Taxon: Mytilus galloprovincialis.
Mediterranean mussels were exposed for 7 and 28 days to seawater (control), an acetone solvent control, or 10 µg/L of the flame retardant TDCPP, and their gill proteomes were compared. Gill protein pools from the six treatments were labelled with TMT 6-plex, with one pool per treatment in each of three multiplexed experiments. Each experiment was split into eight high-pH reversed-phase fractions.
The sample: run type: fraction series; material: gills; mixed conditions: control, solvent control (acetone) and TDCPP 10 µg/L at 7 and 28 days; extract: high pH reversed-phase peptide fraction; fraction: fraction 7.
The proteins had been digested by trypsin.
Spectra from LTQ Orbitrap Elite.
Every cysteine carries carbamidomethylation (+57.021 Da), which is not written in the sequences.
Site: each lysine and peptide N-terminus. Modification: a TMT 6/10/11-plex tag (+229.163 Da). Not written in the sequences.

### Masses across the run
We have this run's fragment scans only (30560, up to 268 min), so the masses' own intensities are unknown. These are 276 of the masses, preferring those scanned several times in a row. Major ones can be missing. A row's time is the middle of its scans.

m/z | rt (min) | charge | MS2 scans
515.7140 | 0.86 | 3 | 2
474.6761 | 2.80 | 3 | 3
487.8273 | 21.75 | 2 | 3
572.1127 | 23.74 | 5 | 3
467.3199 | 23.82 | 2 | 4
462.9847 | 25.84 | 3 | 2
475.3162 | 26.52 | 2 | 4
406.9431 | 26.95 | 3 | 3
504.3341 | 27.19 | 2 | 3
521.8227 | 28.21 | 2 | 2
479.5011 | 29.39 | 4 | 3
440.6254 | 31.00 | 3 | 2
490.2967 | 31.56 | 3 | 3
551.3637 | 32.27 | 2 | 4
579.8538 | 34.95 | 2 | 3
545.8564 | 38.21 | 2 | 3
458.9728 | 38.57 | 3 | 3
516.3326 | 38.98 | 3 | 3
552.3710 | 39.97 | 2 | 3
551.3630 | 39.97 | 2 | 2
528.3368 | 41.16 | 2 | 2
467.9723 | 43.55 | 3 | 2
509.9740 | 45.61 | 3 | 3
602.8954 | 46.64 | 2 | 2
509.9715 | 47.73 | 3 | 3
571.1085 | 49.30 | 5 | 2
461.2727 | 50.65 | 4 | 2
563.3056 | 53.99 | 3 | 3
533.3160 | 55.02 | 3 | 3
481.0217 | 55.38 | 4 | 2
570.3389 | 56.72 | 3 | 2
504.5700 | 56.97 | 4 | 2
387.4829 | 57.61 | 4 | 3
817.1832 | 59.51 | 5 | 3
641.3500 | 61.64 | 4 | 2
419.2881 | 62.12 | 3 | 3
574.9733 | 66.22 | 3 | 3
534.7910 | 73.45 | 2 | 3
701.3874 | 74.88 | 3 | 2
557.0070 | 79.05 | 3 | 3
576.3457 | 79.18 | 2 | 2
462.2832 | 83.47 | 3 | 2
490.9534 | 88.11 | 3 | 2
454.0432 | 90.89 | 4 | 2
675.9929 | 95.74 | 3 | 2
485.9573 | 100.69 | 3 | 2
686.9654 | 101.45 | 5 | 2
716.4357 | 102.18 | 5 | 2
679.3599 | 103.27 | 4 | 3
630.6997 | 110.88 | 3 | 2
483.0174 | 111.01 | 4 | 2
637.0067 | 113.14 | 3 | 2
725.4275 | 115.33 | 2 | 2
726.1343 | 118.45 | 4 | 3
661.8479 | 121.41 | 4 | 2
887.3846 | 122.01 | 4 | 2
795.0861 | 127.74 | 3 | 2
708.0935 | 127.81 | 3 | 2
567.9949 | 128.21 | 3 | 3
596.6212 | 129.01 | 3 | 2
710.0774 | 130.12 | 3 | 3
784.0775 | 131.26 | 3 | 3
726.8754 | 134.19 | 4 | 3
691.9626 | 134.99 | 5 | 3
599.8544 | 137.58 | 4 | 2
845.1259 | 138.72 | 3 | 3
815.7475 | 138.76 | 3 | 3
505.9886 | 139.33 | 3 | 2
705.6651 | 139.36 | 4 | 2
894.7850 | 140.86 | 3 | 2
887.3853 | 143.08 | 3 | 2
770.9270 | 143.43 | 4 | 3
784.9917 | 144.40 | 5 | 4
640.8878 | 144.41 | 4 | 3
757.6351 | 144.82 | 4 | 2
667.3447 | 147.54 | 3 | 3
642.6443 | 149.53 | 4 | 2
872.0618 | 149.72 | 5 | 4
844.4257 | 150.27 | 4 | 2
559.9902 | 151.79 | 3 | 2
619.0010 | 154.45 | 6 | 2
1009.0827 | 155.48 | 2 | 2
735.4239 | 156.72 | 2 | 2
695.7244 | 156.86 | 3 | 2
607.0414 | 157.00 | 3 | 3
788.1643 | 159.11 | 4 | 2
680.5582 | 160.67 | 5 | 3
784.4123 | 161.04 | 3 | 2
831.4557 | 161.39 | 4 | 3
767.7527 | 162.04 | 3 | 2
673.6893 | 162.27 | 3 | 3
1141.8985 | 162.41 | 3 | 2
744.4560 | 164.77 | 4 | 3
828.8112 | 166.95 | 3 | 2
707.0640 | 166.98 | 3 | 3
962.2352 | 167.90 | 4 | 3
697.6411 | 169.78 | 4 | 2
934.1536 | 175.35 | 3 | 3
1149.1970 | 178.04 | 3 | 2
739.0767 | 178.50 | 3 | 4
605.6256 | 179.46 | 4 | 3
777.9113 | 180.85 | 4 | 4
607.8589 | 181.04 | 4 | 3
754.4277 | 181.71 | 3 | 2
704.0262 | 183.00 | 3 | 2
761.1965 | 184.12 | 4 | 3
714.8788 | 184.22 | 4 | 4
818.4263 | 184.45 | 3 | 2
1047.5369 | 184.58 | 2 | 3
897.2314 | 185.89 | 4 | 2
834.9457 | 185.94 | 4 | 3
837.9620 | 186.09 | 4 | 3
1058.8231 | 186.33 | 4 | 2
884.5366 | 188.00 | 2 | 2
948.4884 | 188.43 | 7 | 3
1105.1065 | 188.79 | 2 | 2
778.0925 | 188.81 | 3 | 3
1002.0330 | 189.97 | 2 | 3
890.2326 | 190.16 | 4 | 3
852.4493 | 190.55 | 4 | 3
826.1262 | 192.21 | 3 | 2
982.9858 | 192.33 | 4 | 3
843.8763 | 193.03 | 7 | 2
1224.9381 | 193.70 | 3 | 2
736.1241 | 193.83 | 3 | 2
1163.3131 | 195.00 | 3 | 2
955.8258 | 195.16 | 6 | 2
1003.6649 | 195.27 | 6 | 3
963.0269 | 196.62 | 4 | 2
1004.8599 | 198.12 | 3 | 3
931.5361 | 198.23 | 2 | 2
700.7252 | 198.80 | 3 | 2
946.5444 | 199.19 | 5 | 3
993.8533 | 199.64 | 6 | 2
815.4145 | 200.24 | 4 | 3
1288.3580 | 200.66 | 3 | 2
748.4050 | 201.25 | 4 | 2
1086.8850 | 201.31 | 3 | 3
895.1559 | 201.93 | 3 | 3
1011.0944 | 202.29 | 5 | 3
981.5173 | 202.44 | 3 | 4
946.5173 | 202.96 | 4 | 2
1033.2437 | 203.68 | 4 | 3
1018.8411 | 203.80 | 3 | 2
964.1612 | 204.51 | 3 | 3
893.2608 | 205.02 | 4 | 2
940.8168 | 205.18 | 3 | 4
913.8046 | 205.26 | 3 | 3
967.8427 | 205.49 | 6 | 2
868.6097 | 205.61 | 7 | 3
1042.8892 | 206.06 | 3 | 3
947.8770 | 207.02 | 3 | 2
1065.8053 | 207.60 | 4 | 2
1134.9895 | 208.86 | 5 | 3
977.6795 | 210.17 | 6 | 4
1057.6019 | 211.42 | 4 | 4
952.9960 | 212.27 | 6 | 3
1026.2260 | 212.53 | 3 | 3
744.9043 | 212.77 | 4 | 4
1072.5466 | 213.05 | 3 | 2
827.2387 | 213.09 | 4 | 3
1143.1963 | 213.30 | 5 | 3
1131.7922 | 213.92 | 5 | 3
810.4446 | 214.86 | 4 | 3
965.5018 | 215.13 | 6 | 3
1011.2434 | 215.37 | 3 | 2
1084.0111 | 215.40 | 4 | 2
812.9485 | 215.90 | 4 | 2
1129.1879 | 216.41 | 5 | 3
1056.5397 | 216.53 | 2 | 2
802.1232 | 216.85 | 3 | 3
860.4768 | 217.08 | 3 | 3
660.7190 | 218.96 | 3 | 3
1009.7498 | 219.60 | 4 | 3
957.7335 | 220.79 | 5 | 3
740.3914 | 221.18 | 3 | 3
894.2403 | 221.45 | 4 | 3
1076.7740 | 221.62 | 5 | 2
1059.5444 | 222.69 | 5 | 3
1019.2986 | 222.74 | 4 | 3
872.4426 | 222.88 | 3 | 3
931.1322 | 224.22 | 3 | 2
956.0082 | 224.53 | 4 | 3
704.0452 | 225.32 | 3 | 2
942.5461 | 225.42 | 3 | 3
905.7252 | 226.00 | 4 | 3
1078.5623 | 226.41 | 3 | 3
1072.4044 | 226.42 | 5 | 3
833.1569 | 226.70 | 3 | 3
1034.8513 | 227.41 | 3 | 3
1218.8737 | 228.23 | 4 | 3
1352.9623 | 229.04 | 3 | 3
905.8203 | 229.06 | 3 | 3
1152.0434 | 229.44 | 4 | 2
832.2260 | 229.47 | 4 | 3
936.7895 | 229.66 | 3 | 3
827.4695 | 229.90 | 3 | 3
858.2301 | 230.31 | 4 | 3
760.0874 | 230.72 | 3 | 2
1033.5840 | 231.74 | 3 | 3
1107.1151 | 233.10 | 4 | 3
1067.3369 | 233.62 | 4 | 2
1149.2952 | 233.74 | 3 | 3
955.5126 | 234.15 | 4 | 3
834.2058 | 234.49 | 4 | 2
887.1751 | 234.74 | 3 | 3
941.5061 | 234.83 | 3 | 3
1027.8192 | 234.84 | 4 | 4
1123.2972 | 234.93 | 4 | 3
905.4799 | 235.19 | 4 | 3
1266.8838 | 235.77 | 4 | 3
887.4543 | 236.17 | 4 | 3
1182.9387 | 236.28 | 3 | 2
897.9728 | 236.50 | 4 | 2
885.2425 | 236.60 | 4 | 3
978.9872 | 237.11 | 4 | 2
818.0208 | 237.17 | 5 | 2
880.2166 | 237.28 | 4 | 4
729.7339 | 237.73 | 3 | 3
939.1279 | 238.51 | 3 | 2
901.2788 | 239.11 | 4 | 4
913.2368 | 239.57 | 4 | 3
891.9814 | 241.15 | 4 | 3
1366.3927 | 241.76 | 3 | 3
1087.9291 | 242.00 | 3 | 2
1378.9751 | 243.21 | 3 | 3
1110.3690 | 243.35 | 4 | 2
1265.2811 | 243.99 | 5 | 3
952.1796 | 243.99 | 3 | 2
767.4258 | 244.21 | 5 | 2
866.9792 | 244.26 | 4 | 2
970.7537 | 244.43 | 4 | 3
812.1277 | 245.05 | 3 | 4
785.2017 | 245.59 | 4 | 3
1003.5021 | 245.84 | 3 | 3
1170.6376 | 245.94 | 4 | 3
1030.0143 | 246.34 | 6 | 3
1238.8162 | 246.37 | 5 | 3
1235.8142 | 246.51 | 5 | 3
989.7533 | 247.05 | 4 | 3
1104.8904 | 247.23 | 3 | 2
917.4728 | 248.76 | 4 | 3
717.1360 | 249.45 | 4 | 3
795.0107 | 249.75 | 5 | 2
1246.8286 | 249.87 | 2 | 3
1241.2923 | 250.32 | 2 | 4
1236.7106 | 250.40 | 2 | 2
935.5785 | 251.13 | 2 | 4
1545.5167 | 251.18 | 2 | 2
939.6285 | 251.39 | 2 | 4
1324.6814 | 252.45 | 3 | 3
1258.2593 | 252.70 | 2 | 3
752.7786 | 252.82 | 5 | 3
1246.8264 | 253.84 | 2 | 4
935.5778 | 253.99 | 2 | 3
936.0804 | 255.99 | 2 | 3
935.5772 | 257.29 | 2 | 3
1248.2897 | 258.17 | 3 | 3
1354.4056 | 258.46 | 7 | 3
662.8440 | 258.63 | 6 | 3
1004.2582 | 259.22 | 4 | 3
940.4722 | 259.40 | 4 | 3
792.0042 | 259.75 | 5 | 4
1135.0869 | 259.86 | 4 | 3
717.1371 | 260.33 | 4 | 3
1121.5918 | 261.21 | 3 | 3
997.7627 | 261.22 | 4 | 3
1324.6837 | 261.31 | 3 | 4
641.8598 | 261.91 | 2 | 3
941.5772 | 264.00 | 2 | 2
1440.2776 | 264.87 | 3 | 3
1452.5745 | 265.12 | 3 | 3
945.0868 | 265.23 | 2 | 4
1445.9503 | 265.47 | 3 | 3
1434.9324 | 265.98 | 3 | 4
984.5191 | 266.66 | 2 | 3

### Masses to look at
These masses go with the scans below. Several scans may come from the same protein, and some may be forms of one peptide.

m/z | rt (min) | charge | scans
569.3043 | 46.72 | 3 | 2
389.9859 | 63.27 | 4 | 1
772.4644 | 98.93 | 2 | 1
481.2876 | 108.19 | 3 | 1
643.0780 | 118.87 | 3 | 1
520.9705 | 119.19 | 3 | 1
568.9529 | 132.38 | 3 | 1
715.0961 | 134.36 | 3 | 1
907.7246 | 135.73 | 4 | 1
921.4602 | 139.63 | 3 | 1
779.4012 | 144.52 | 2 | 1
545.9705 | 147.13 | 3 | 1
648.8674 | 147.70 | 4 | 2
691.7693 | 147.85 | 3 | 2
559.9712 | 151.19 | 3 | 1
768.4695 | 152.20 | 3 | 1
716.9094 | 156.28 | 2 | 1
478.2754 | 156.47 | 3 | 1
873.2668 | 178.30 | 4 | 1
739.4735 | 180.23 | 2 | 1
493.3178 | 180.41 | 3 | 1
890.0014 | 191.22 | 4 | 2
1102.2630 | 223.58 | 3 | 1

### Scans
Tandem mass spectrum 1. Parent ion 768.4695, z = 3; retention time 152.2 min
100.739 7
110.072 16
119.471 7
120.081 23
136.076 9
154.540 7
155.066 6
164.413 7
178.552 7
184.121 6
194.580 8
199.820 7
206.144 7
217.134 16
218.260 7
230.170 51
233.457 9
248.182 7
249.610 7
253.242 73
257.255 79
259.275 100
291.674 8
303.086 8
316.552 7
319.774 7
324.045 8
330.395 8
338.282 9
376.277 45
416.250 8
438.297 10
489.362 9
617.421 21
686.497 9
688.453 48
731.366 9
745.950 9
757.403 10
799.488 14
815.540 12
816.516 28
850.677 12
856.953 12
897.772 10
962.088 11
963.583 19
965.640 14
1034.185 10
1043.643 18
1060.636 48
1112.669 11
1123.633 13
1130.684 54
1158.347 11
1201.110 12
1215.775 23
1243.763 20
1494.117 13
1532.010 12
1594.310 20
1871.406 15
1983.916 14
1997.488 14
Likeliest peptide: KLDVESLPFQAQIK (99%)
Fragment annotation:
y1	376.277
y2	489.362
y3	617.421
y4	688.453
y5	816.516
y6	963.583
y7	1060.636
b3	815.540
b5	1043.643
b6	1130.684
b7	1243.763
y5-NH3	799.488
b6-H2O	1112.669
a7	1215.775
F immonium	120.081
tag ion	230.170

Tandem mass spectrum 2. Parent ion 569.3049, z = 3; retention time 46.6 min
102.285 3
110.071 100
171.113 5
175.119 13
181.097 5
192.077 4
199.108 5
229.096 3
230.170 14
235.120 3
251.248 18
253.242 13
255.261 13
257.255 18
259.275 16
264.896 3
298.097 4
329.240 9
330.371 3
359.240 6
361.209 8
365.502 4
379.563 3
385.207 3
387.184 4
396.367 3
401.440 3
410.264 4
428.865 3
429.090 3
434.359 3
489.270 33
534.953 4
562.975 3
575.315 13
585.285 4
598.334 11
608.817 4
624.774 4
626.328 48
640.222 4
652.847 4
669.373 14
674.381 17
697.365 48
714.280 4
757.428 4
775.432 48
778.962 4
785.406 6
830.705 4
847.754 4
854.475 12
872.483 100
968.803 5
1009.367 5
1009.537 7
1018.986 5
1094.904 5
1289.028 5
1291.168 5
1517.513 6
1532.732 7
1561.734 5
Likeliest peptide: VCHAHPTVSEALR (99%)
Fragment annotation:
y1	175.119
y3	359.240
y5	575.315
y6	674.381
y7	775.432
y8	872.483
y9	1009.537
b1	329.240
b2	489.270
b3	626.328
b4	697.365
y8-H2O	854.475
a3	598.334
a4	669.373
int. PT-CO	171.113
int. PT-H2O	181.097
int. PT	199.108
int. HP	235.120
int. CH	298.097
int. PTVS	385.207
int. PTVSEA	585.285
H immonium	110.071
tag ion	230.170

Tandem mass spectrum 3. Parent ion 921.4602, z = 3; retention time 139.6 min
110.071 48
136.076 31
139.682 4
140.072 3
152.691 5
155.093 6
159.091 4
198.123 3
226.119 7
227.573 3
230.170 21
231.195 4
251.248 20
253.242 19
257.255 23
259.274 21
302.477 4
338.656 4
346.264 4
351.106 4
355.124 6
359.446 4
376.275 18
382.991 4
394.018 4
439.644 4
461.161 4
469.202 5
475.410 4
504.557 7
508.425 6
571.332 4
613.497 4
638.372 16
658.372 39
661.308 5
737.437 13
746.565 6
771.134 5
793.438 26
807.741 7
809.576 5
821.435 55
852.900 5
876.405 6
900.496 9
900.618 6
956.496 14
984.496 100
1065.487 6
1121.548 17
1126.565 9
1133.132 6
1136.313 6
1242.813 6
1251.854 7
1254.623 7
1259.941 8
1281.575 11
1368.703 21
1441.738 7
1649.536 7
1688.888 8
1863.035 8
Likeliest peptide: LSNNYYHCIPQQDYVFDK (99%)
Fragment annotation:
y1	376.275
y3	638.372
y4	737.437
y5	900.496
y9	1368.703
b4	658.372
b5	821.435
b6	984.496
b7	1121.548
b8	1281.575
y7-NH3	1126.565
y8-NH3	1254.623
a5	793.438
a6	956.496
int. PQ-CO	198.123
int. PQ	226.119
int. YHC	461.161
int. PQQD	469.202
H immonium	110.071
Y immonium	136.076
tag ion	230.170

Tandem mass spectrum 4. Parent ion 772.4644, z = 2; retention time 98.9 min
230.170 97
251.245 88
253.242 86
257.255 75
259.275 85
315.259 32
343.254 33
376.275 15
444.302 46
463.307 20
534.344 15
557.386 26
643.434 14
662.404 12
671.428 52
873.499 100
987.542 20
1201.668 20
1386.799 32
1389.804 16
Likeliest peptide: ITLNPNQASK (99%)
Fragment annotation:
y1	376.275
y2	463.307
y3	534.344
y4	662.404
y6	873.499
y7	987.542
y9	1201.668
b1	343.254
b2	444.302
b3	557.386
b4	671.428
a1	315.259
a4	643.434
tag ion	230.170

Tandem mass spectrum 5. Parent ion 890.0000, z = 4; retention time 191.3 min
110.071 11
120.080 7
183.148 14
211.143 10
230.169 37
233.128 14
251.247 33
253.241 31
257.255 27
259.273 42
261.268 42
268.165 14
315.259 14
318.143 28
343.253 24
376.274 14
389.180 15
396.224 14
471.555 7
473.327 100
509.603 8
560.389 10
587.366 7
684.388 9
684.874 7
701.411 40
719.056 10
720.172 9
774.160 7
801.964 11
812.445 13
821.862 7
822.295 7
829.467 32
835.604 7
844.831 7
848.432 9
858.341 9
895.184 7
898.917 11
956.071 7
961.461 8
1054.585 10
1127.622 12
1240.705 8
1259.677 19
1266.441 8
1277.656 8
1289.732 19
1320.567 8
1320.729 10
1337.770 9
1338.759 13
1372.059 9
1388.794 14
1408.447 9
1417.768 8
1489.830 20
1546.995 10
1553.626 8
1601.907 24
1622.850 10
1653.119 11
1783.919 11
Likeliest peptide: IPNKDFDVTLPYGAVMPLGQLQNNPK (90%)
Fragment annotation:
y1	376.274
y2	473.327
y3	587.366
y4	701.411
y5	829.467
y8	1127.622
y9	1240.705
y10	1337.770
b1	343.253
b10	1601.907
y4-NH3	684.388
y5-NH3	812.445
y10-NH3	1320.729
a1	315.259
int. PLG	268.165
int. PYG	318.143
int. PYGA	389.180
int. PLGQ	396.224
F immonium	120.080
tag ion	230.169

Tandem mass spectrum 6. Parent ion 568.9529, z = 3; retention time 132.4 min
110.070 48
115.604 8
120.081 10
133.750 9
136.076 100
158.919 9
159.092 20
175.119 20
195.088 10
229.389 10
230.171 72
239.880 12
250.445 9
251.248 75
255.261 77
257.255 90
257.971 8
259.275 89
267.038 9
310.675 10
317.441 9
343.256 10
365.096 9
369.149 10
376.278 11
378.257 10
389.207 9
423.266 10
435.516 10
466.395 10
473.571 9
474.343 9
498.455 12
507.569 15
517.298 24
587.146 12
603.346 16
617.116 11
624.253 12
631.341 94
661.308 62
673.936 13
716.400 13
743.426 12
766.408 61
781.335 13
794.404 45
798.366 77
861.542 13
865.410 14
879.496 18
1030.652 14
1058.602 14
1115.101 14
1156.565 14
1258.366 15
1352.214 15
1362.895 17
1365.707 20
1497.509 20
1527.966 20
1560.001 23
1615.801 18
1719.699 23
Likeliest peptide: WTNYLHGWQDR (99%)
Fragment annotation:
y1	175.119
y5	661.308
y6	798.366
b2	517.298
b3	631.341
b4	794.404
y6-NH3	781.335
a3	603.346
a4	766.408
H immonium	110.070
Y immonium	136.076
W immonium	159.092
tag ion	230.171

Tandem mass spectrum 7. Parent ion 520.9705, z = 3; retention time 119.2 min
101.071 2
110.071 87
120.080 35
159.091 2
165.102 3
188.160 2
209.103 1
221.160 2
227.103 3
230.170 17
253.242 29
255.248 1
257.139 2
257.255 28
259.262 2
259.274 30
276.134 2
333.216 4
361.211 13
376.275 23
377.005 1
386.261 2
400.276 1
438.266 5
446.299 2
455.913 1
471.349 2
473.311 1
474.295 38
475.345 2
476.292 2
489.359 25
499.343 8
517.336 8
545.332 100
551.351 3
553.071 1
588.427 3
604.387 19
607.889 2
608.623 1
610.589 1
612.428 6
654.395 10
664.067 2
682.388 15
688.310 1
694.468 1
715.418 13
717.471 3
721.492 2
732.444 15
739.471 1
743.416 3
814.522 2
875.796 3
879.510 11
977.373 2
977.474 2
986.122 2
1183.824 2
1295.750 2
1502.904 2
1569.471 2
Likeliest peptide: MLAHFQDLK (99%)
Fragment annotation:
y1	376.275
y2	489.359
y3	604.387
y4	732.444
y5	879.510
b1	361.211
b2	474.295
b3	545.332
b4	682.388
y2-H2O	471.349
y4-NH3	715.418
a1	333.216
a2	446.299
a3	517.336
a4	654.395
int. AH	209.103
int. FQ	276.134
Q immonium	101.071
H immonium	110.071
F immonium	120.080
tag ion	230.170
Likely also present: IGVLHPEVLK (3+), giving b2 400.276, b3 499.343, y3 588.427, b4 612.428, y4 717.471, y5 814.522

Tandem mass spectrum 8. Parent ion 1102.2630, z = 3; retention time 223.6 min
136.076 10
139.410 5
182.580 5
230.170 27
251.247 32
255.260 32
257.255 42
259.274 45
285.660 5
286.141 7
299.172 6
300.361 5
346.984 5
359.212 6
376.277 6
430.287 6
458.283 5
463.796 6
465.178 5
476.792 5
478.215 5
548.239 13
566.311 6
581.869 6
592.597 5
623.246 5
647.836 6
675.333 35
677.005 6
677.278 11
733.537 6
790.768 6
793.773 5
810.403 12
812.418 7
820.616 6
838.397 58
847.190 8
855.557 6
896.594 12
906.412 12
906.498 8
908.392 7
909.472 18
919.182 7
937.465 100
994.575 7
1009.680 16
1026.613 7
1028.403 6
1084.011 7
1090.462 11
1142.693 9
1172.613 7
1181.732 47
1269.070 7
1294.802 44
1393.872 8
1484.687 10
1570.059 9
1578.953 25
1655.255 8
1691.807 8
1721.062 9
Likeliest peptide: EVGCYVPTSFDELGQVIGDLYKK (99%)
Fragment annotation:
y1	376.277
y2	733.537
y3	896.594
y4	1009.680
y6	1181.732
y7	1294.802
y8	1393.872
y10	1578.953
b1	359.212
b2	458.283
b4	675.333
b5	838.397
b6	937.465
b11	1484.687
a2	430.287
a5	810.403
a6	909.472
int. PTS	286.141
int. LGQ	299.172
int. PTSFDE	677.278
Y immonium	136.076
tag ion	230.170

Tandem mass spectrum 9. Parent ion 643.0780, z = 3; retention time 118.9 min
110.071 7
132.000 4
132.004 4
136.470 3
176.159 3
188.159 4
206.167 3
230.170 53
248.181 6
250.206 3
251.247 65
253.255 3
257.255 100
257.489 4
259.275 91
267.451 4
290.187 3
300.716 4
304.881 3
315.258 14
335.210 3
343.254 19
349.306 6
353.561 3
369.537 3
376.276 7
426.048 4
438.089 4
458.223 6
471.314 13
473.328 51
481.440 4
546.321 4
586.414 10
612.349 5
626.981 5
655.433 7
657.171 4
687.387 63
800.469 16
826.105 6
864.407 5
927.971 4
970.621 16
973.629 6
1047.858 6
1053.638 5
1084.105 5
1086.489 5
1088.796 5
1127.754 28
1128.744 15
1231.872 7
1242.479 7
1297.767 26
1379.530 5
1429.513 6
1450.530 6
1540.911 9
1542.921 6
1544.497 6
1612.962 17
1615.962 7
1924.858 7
Likeliest peptide: LQTDIPSKLPK (99%)
Fragment annotation:
y1	376.276
y2	473.328
y3	586.414
y6	1127.754
b1	343.254
b2	471.314
b4	687.387
b5	800.469
a1	315.258
int. QTDI	458.223
int. IPSK	655.433
tag ion	230.170

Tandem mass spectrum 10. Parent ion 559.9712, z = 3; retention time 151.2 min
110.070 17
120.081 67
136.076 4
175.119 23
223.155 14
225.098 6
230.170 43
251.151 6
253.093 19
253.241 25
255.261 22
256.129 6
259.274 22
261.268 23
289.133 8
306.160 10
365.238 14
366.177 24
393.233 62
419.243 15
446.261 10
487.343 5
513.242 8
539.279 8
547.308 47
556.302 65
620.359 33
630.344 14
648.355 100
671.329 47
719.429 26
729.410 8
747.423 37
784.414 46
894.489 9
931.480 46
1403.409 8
Likeliest peptide: YPGTVFLDHIMR (99%)
Fragment annotation:
y1	175.119
y2	306.160
y3	419.243
y4	556.302
y5	671.329
y6	784.414
y7	931.480
b1	393.233
b3	547.308
b4	648.355
b5	747.423
b6	894.489
y2-NH3	289.133
y4-NH3	539.279
b5-H2O	729.410
a1	365.238
a4	620.359
a5	719.429
int. HI-CO	223.155
int. DH-CO	225.098
int. HI	251.151
int. DH	253.093
int. PGT	256.129
int. LDH	366.177
int. FLDH	513.242
H immonium	110.070
F immonium	120.081
Y immonium	136.076
tag ion	230.170

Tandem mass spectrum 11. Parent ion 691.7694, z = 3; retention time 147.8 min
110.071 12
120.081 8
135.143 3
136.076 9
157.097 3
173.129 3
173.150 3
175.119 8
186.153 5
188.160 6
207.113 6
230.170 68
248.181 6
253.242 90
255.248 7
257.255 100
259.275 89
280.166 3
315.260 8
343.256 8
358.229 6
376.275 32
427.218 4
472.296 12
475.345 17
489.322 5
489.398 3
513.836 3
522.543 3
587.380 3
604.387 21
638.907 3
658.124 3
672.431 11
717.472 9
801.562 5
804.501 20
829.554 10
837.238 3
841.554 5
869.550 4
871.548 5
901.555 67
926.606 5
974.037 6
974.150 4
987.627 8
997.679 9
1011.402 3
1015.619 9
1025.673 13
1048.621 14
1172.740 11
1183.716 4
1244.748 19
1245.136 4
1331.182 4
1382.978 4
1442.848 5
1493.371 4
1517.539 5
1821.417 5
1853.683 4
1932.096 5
Likeliest peptide: LEKPVFPSIEVK (99%)
Fragment annotation:
y1	376.275
y2	475.345
y3	604.387
y4	717.472
y5	804.501
y6	901.555
y7	1048.621
y9	1244.748
b1	343.256
b2	472.296
b3	829.554
b4	926.606
b5	1025.673
b6	1172.740
a1	315.260
a3	801.562
a5	997.679
int. PSIE	427.218
F immonium	120.081
tag ion	230.170

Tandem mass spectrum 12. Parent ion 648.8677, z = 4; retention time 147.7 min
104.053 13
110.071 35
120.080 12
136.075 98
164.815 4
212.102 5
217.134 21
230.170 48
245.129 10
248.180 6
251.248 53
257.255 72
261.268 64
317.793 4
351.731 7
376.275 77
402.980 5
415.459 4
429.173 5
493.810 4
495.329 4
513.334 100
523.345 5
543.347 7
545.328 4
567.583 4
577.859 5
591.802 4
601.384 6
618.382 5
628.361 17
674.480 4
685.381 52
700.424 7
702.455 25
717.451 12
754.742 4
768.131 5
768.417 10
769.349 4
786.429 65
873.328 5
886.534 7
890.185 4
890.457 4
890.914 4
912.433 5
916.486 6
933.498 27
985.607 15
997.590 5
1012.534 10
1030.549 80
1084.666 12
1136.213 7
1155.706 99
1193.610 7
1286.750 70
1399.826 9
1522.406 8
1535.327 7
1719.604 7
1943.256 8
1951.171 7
Likeliest peptide: KDPSVVAMIYPFTGDHK (99%)
Fragment annotation:
y1	376.275
y2	513.334
y3	628.361
y4	685.381
y5	786.429
y6	933.498
y7	1030.549
y8	1193.610
b2	702.455
b2(2+)	351.731
b4	886.534
b5	985.607
b6	1084.666
b7	1155.706
b8	1286.750
b9	1399.826
b9(2+)	700.424
y5-H2O	768.417
y7-H2O	1012.534
int. MI	245.129
M immonium	104.053
H immonium	110.071
F immonium	120.080
Y immonium	136.075
tag ion	230.170

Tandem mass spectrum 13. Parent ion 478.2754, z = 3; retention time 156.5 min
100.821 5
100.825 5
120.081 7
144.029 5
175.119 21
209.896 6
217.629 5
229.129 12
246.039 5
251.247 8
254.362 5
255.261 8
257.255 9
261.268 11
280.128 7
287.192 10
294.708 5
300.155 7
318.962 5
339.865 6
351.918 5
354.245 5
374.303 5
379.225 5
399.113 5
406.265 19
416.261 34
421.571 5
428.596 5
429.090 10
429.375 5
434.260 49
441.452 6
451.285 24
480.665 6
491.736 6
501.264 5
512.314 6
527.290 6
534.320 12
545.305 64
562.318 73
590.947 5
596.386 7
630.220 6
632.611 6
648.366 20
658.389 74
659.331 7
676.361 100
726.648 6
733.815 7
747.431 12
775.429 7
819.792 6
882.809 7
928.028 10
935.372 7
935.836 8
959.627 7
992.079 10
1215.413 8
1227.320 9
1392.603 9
Likeliest peptide: GFQNVLEGLAR (99%)
Fragment annotation:
y1	175.119
y4	416.261
y5	545.305
y6	658.389
b1	287.192
b2	434.260
b3	562.318
b4	676.361
b5	775.429
y2-NH3	229.129
y5-H2O	527.290
b4-NH3	659.331
a2	406.265
a3	534.320
a4	648.366
a5	747.431
int. LEG	300.155
F immonium	120.081

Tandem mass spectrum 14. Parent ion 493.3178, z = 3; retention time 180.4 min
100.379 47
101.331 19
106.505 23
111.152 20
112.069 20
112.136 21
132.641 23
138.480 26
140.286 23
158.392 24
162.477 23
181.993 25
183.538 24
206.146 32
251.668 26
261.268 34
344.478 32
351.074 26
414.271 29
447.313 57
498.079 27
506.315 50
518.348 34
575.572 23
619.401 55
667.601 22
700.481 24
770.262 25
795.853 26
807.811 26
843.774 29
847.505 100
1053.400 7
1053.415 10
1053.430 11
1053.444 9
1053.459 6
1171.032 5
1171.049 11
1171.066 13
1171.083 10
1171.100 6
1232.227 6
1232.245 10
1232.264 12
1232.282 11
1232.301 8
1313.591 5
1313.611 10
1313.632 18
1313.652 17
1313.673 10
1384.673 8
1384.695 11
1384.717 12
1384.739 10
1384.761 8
Likeliest peptide: IYILDLAAK (98%)
Fragment annotation:
y2	447.313
y3	518.348
b2	506.315
b3	619.401
b5	847.505

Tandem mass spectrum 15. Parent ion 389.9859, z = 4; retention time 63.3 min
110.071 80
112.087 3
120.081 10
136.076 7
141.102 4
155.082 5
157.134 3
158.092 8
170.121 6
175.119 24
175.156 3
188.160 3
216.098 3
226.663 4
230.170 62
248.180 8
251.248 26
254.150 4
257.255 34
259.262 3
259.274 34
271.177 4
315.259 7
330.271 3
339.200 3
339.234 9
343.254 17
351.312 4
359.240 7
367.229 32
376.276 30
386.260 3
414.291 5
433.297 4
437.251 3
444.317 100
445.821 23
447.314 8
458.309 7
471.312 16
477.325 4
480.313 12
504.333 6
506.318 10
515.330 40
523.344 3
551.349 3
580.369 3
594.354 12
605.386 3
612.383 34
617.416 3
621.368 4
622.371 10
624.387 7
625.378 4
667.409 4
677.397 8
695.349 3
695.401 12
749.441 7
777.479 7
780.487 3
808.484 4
Likeliest peptide: HINTIHPGVALR (99%)
Fragment annotation:
y1	175.119
y3	359.240
y4	458.309
y5	515.330
y6	612.383
y7	749.441
b1	367.229
b2	480.313
b3	594.354
b4	695.401
b5	808.484
y1-NH3	158.092
y2-NH3	271.177
b4-H2O	677.397
b4-H2O(2+)	339.200
a1	339.234
a4	667.409
a5	780.487
int. PGV	254.150
H immonium	110.071
R-NH3 immonium	112.087
tag ion	230.170

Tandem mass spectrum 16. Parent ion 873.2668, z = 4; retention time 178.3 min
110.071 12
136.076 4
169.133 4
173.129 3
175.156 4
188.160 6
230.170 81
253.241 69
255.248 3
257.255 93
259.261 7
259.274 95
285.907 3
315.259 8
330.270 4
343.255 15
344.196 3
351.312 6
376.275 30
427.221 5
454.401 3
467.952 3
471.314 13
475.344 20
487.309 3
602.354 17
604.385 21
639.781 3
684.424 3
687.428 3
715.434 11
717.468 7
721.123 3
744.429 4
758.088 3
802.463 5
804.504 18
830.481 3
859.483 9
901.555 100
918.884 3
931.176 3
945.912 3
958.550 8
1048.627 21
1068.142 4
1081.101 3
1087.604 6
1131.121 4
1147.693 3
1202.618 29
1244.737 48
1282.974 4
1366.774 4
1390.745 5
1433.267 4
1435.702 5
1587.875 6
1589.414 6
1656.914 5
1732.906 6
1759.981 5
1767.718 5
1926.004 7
Compared with scan 11, the neutral mass is about 1416.75 Da heavier. The peaks in common include scan 11's y1, y2, y3, y4, y5, y6, y7 and y9.
Likeliest peptide: LQMLSGVEDSKLEKPVFPSIEVK (99%)
Fragment annotation:
y1	376.275
y2	475.344
y3	604.385
y4	717.468
y5	804.504
y6	901.555
y7	1048.627
y8	1147.693
y9	1244.737
b1	343.255
b2	471.314
b3	602.354
b4	715.434
b5	802.463
b6	859.483
b7	958.550
b8	1087.604
b9	1202.618
b12	1759.981
a1	315.259
int. PVF	344.196
int. PSIE	427.221
int. EK	487.309
tag ion	230.170

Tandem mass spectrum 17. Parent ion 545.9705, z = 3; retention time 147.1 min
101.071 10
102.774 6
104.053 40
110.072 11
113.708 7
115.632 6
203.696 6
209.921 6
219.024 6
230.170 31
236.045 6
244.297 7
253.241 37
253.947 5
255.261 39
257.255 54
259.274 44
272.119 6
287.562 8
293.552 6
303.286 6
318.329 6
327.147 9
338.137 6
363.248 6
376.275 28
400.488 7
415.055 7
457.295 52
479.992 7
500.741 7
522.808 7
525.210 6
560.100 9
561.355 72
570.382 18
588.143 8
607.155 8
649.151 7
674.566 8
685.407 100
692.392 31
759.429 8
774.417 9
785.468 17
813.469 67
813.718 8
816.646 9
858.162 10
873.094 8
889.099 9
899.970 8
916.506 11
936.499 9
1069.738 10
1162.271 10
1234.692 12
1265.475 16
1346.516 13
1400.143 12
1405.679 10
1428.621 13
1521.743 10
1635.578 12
Likeliest peptide: LNLDQMMGQK (99%)
Fragment annotation:
y1	376.275
y3	561.355
y4	692.392
b2	457.295
b3	570.382
b4	685.407
b5	813.469
a5	785.468
Q immonium	101.071
M immonium	104.053
tag ion	230.170

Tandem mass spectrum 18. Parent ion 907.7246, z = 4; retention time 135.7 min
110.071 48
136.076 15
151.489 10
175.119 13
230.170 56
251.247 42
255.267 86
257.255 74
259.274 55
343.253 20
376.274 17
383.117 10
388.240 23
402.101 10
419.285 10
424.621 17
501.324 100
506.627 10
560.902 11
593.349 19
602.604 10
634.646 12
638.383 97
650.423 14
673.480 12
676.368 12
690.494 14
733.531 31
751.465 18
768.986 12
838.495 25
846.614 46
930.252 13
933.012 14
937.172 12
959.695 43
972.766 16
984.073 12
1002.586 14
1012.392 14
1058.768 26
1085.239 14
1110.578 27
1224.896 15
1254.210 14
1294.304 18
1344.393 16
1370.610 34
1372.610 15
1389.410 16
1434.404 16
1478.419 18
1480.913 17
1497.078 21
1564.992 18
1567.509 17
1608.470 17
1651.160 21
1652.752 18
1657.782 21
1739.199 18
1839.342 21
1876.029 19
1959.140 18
Likeliest peptide: SALHLSVNSNCGSSDSSTDYEEVLIKK (90%)
Fragment annotation:
y1	376.274
y2	733.531
y3	846.614
y4	959.695
y5	1058.768
b2	388.240
b3	501.324
b4	638.383
b5	751.465
b6	838.495
H immonium	110.071
Y immonium	136.076
tag ion	230.170

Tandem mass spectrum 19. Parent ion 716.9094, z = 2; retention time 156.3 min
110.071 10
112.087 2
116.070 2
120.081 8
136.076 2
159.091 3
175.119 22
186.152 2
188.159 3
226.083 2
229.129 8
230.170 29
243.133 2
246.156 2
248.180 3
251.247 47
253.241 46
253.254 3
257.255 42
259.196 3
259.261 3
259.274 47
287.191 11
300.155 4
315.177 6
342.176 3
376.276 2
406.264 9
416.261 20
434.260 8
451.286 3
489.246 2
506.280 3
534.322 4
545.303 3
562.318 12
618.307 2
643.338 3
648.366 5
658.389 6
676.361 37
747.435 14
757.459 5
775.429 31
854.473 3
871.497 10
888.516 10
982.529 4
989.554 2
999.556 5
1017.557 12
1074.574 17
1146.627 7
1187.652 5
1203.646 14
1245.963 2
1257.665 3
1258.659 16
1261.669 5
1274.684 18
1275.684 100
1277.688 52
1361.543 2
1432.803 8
Same neutral mass as scan 13, in a different charge state and at about the same time. Recurring here: scan 13's b2, b3, b4, b5, y1, y4, y5 and y6.
Likeliest peptide: GFQNVLEGLAR (99%)
Fragment annotation:
y1	175.119
y2	246.156
y4	416.261
y5	545.303
y6	658.389
y7	757.459
y8	871.497
y9	999.556
y10	1146.627
b1	287.191
b2	434.260
b3	562.318
b4	676.361
b5	775.429
b6	888.516
b7	1017.557
b8	1074.574
b9	1187.652
y2-NH3	229.129
y8-NH3	854.473
y9-NH3	982.529
a1	259.196
a2	406.264
a3	534.322
a4	648.366
a5	747.435
a7	989.554
precursor	1432.803
int. LEG	300.155
int. QNV	342.176
int. FQNV	489.246
R-NH3 immonium	112.087
F immonium	120.081
tag ion	230.170

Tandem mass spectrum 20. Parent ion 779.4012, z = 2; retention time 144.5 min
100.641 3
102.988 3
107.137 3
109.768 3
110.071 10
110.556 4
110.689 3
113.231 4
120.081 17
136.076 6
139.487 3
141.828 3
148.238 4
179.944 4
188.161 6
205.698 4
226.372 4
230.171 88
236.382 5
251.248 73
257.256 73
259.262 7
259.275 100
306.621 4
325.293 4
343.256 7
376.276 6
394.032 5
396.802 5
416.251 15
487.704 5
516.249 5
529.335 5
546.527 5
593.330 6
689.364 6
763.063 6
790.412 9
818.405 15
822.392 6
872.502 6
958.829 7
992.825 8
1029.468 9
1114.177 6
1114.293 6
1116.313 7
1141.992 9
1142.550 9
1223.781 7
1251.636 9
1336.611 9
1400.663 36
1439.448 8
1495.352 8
Likeliest peptide: WICEFCGK (90%)
Fragment annotation:
y1	376.276
y3	593.330
y6	1029.468
y7	1142.550
b1	416.251
b2	529.335
b3	689.364
b4	818.405
a4	790.412
F immonium	120.081
tag ion	230.171

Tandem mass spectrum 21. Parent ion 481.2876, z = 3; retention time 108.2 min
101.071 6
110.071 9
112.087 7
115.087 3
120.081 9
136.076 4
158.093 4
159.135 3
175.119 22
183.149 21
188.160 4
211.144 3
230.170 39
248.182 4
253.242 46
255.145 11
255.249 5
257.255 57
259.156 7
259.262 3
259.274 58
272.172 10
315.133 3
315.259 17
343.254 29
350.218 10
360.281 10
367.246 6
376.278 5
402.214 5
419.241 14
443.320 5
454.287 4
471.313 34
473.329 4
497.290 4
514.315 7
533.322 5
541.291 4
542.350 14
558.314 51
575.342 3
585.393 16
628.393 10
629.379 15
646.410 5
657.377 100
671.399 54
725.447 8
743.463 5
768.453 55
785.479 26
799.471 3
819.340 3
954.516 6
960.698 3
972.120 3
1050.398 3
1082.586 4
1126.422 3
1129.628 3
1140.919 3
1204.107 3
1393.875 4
Likeliest peptide: LQADPIRFPR (99%)
Fragment annotation:
y1	175.119
y2	272.172
y3	419.241
y4	575.342
y6	785.479
b1	343.254
b2	471.313
b3	542.350
b4	657.377
y1-NH3	158.093
y2-NH3	255.145
y3-NH3	402.214
y4-NH3	558.314
y5-NH3	671.399
y6-NH3	768.453
y8-NH3	954.516
b2-NH3	454.287
a1	315.259
a2	443.320
a4	629.379
int. PI-CO	183.149
int. PI	211.144
int. QAD	315.133
int. PIR	367.246
int. PIRF	514.315
Q immonium	101.071
R-NH3 immonium	112.087
F immonium	120.081
tag ion	230.170

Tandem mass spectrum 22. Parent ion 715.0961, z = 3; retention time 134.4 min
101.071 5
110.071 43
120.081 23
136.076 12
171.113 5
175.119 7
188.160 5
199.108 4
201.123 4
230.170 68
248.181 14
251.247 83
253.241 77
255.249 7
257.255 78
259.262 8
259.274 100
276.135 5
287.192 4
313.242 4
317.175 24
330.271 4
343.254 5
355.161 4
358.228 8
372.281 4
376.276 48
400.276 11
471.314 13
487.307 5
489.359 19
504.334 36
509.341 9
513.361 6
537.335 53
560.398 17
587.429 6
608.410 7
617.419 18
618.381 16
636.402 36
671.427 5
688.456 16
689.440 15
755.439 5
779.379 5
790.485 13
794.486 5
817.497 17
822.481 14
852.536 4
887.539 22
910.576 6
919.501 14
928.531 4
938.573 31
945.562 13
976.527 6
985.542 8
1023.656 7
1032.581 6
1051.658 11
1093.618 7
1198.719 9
Likeliest peptide: KTYSIFQEAIQK (99%)
Fragment annotation:
y1	376.276
y2	504.334
y3	617.419
y4	688.456
y5	817.497
y6	945.562
b1	587.429
b4	938.573
b5	1051.658
b6	1198.719
y2-NH3	487.307
y4-NH3	671.427
y6-NH3	928.531
a4	910.576
a5	1023.656
Q immonium	101.071
F immonium	120.081
Y immonium	136.076
tag ion	230.170
Likely also present: GLHVWYTGNPTEALK (3+), giving b2 400.276, y2 489.359, b3 537.335, y3 560.398, b4 636.402, y4 689.440, y5 790.485, b5 822.481, y6 887.539, b6 985.542

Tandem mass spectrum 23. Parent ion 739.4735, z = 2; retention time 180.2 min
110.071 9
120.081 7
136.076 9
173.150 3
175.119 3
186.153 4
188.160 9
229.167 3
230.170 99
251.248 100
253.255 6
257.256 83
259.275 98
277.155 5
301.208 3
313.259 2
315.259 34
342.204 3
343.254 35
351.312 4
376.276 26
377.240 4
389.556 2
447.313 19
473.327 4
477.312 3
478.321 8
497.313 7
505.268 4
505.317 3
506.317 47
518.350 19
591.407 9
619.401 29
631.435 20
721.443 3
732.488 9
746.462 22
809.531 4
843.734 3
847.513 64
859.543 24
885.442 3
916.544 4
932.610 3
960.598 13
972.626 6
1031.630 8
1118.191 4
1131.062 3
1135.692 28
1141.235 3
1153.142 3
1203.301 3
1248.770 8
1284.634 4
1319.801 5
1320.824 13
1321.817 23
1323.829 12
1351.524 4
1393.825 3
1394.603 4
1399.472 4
The same neutral mass as scan 14, in a different charge state and at about the same time. The peaks in common include that scan's b2, b3, b5, y2 and y3.
Likeliest peptide: IYILDLAAK (99%)
Fragment annotation:
y1	376.276
y2	447.313
y3	518.350
y4	631.435
y5	746.462
y6	859.543
y7	972.626
y8	1135.692
b1	343.254
b2	506.317
b3	619.401
b4	732.488
b5	847.513
b6	960.598
b7	1031.630
a1	315.259
a2	478.321
a3	591.407
int. YI	277.155
int. ILD	342.204
int. YILD	505.268
Y immonium	136.076
tag ion	230.170

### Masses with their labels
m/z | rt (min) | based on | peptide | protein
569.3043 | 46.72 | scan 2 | VCHAHPTVSEALR | Dihydrolipoyl dehydrogenase (A0A8B6DQH5)
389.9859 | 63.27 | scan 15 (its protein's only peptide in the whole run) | HINTIHPGVALR | C2H2-type domain-containing protein (A0A8B6GQN9) (rests on one peptide)
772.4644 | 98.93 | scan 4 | ITLNPNQASK | Peroxin-19 (A0A8B6H8H9)
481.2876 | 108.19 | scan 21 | LQADPIRFPR | Alpha-galactosidase (A0A8B6CH25)
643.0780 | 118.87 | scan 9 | LQTDIPSKLPK | Poly [ADP-ribose] polymerase (A0A8B6CYA7)
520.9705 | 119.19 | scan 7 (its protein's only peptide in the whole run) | MLAHFQDLK | Dynein regulatory complex subunit 2 (A0A8B6DBU9) (rests on one peptide)
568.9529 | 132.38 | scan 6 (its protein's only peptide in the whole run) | WTNYLHGWQDR | Collagen type IV alpha-3-binding protein (A0A8B6HS35) (rests on one peptide)
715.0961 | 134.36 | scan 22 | KTYSIFQEAIQK | Poly [ADP-ribose] polymerase (A0A8B6CYA7)
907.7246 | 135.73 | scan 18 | SALHLSVNSNCGSSDSSTDYEEVLIKK | Poly [ADP-ribose] polymerase (A0A8B6CYA7)
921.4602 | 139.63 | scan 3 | LSNNYYHCIPQQDYVFDK | Poly [ADP-ribose] polymerase (A0A8B6CYA7)
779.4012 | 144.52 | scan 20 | WICEFCGK | Zinc finger Sec23/Sec24-type domain-containing protein (A0A8B6H2T8)
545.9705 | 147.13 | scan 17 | LNLDQMMGQK | Dihydrolipoyl dehydrogenase (A0A8B6DQH5)
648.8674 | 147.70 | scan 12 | KDPSVVAMIYPFTGDHK | ATP-citrate synthase (A0A8B6DV70)
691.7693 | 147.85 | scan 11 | LEKPVFPSIEVK | Poly [ADP-ribose] polymerase (A0A8B6CYA7)
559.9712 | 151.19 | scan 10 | YPGTVFLDHIMR | ATP-citrate synthase (A0A8B6DV70)
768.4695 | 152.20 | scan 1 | KLDVESLPFQAQIK | Zinc finger Sec23/Sec24-type domain-containing protein (A0A8B6H2T8)
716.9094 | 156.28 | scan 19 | GFQNVLEGLAR | Peroxin-19 (A0A8B6H8H9)
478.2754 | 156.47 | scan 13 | GFQNVLEGLAR | Peroxin-19 (A0A8B6H8H9)
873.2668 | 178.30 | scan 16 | LQMLSGVEDSKLEKPVFPSIEVK | Poly [ADP-ribose] polymerase (A0A8B6CYA7)
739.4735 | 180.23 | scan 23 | IYILDLAAK | ATP-citrate synthase (A0A8B6DV70)
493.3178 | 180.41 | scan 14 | IYILDLAAK | ATP-citrate synthase (A0A8B6DV70)
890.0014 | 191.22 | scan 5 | IPNKDFDVTLPYGAVMPLGQLQNNPK | Poly [ADP-ribose] polymerase (A0A8B6CYA7)
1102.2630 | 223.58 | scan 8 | EVGCYVPTSFDELGQVIGDLYKK | ATP-citrate synthase (A0A8B6DV70)

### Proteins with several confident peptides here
- Scans 1 and 20: 2 peptides of Zinc finger Sec23/Sec24-type domain-containing protein (MGAL_10B066906, A0A8B6H2T8). These scans cover residues 335-342 and 683-696 of its 850 residues.
- Scans 2 and 17: 2 peptides of Dihydrolipoyl dehydrogenase (MGAL_10B044191, A0A8B6DQH5). These scans cover residues 114-123 and 478-490 of its 504 residues.
- Scans 3, 5, 9, 11, 16, 18 and 22: 7 peptides of Poly [ADP-ribose] polymerase (MGAL_10B032600, A0A8B6CYA7). These scans cover residues 780-806, 958-969, 1423-1445, 1611-1621, 1705-1722 and 1926-1951 of its 1988 residues.
- Scans 4, 13 and 19: 2 peptides of Peroxin-19 (MGAL_10B046529, A0A8B6H8H9). These scans cover residues 15-25 and 488-497 of its 797 residues.
- Scans 8, 10, 12, 14 and 23: 4 peptides of ATP-citrate synthase (MGAL_10B008351, A0A8B6DV70). These scans cover residues 208-216, 508-524, 678-689 and 767-789 of its 1095 residues.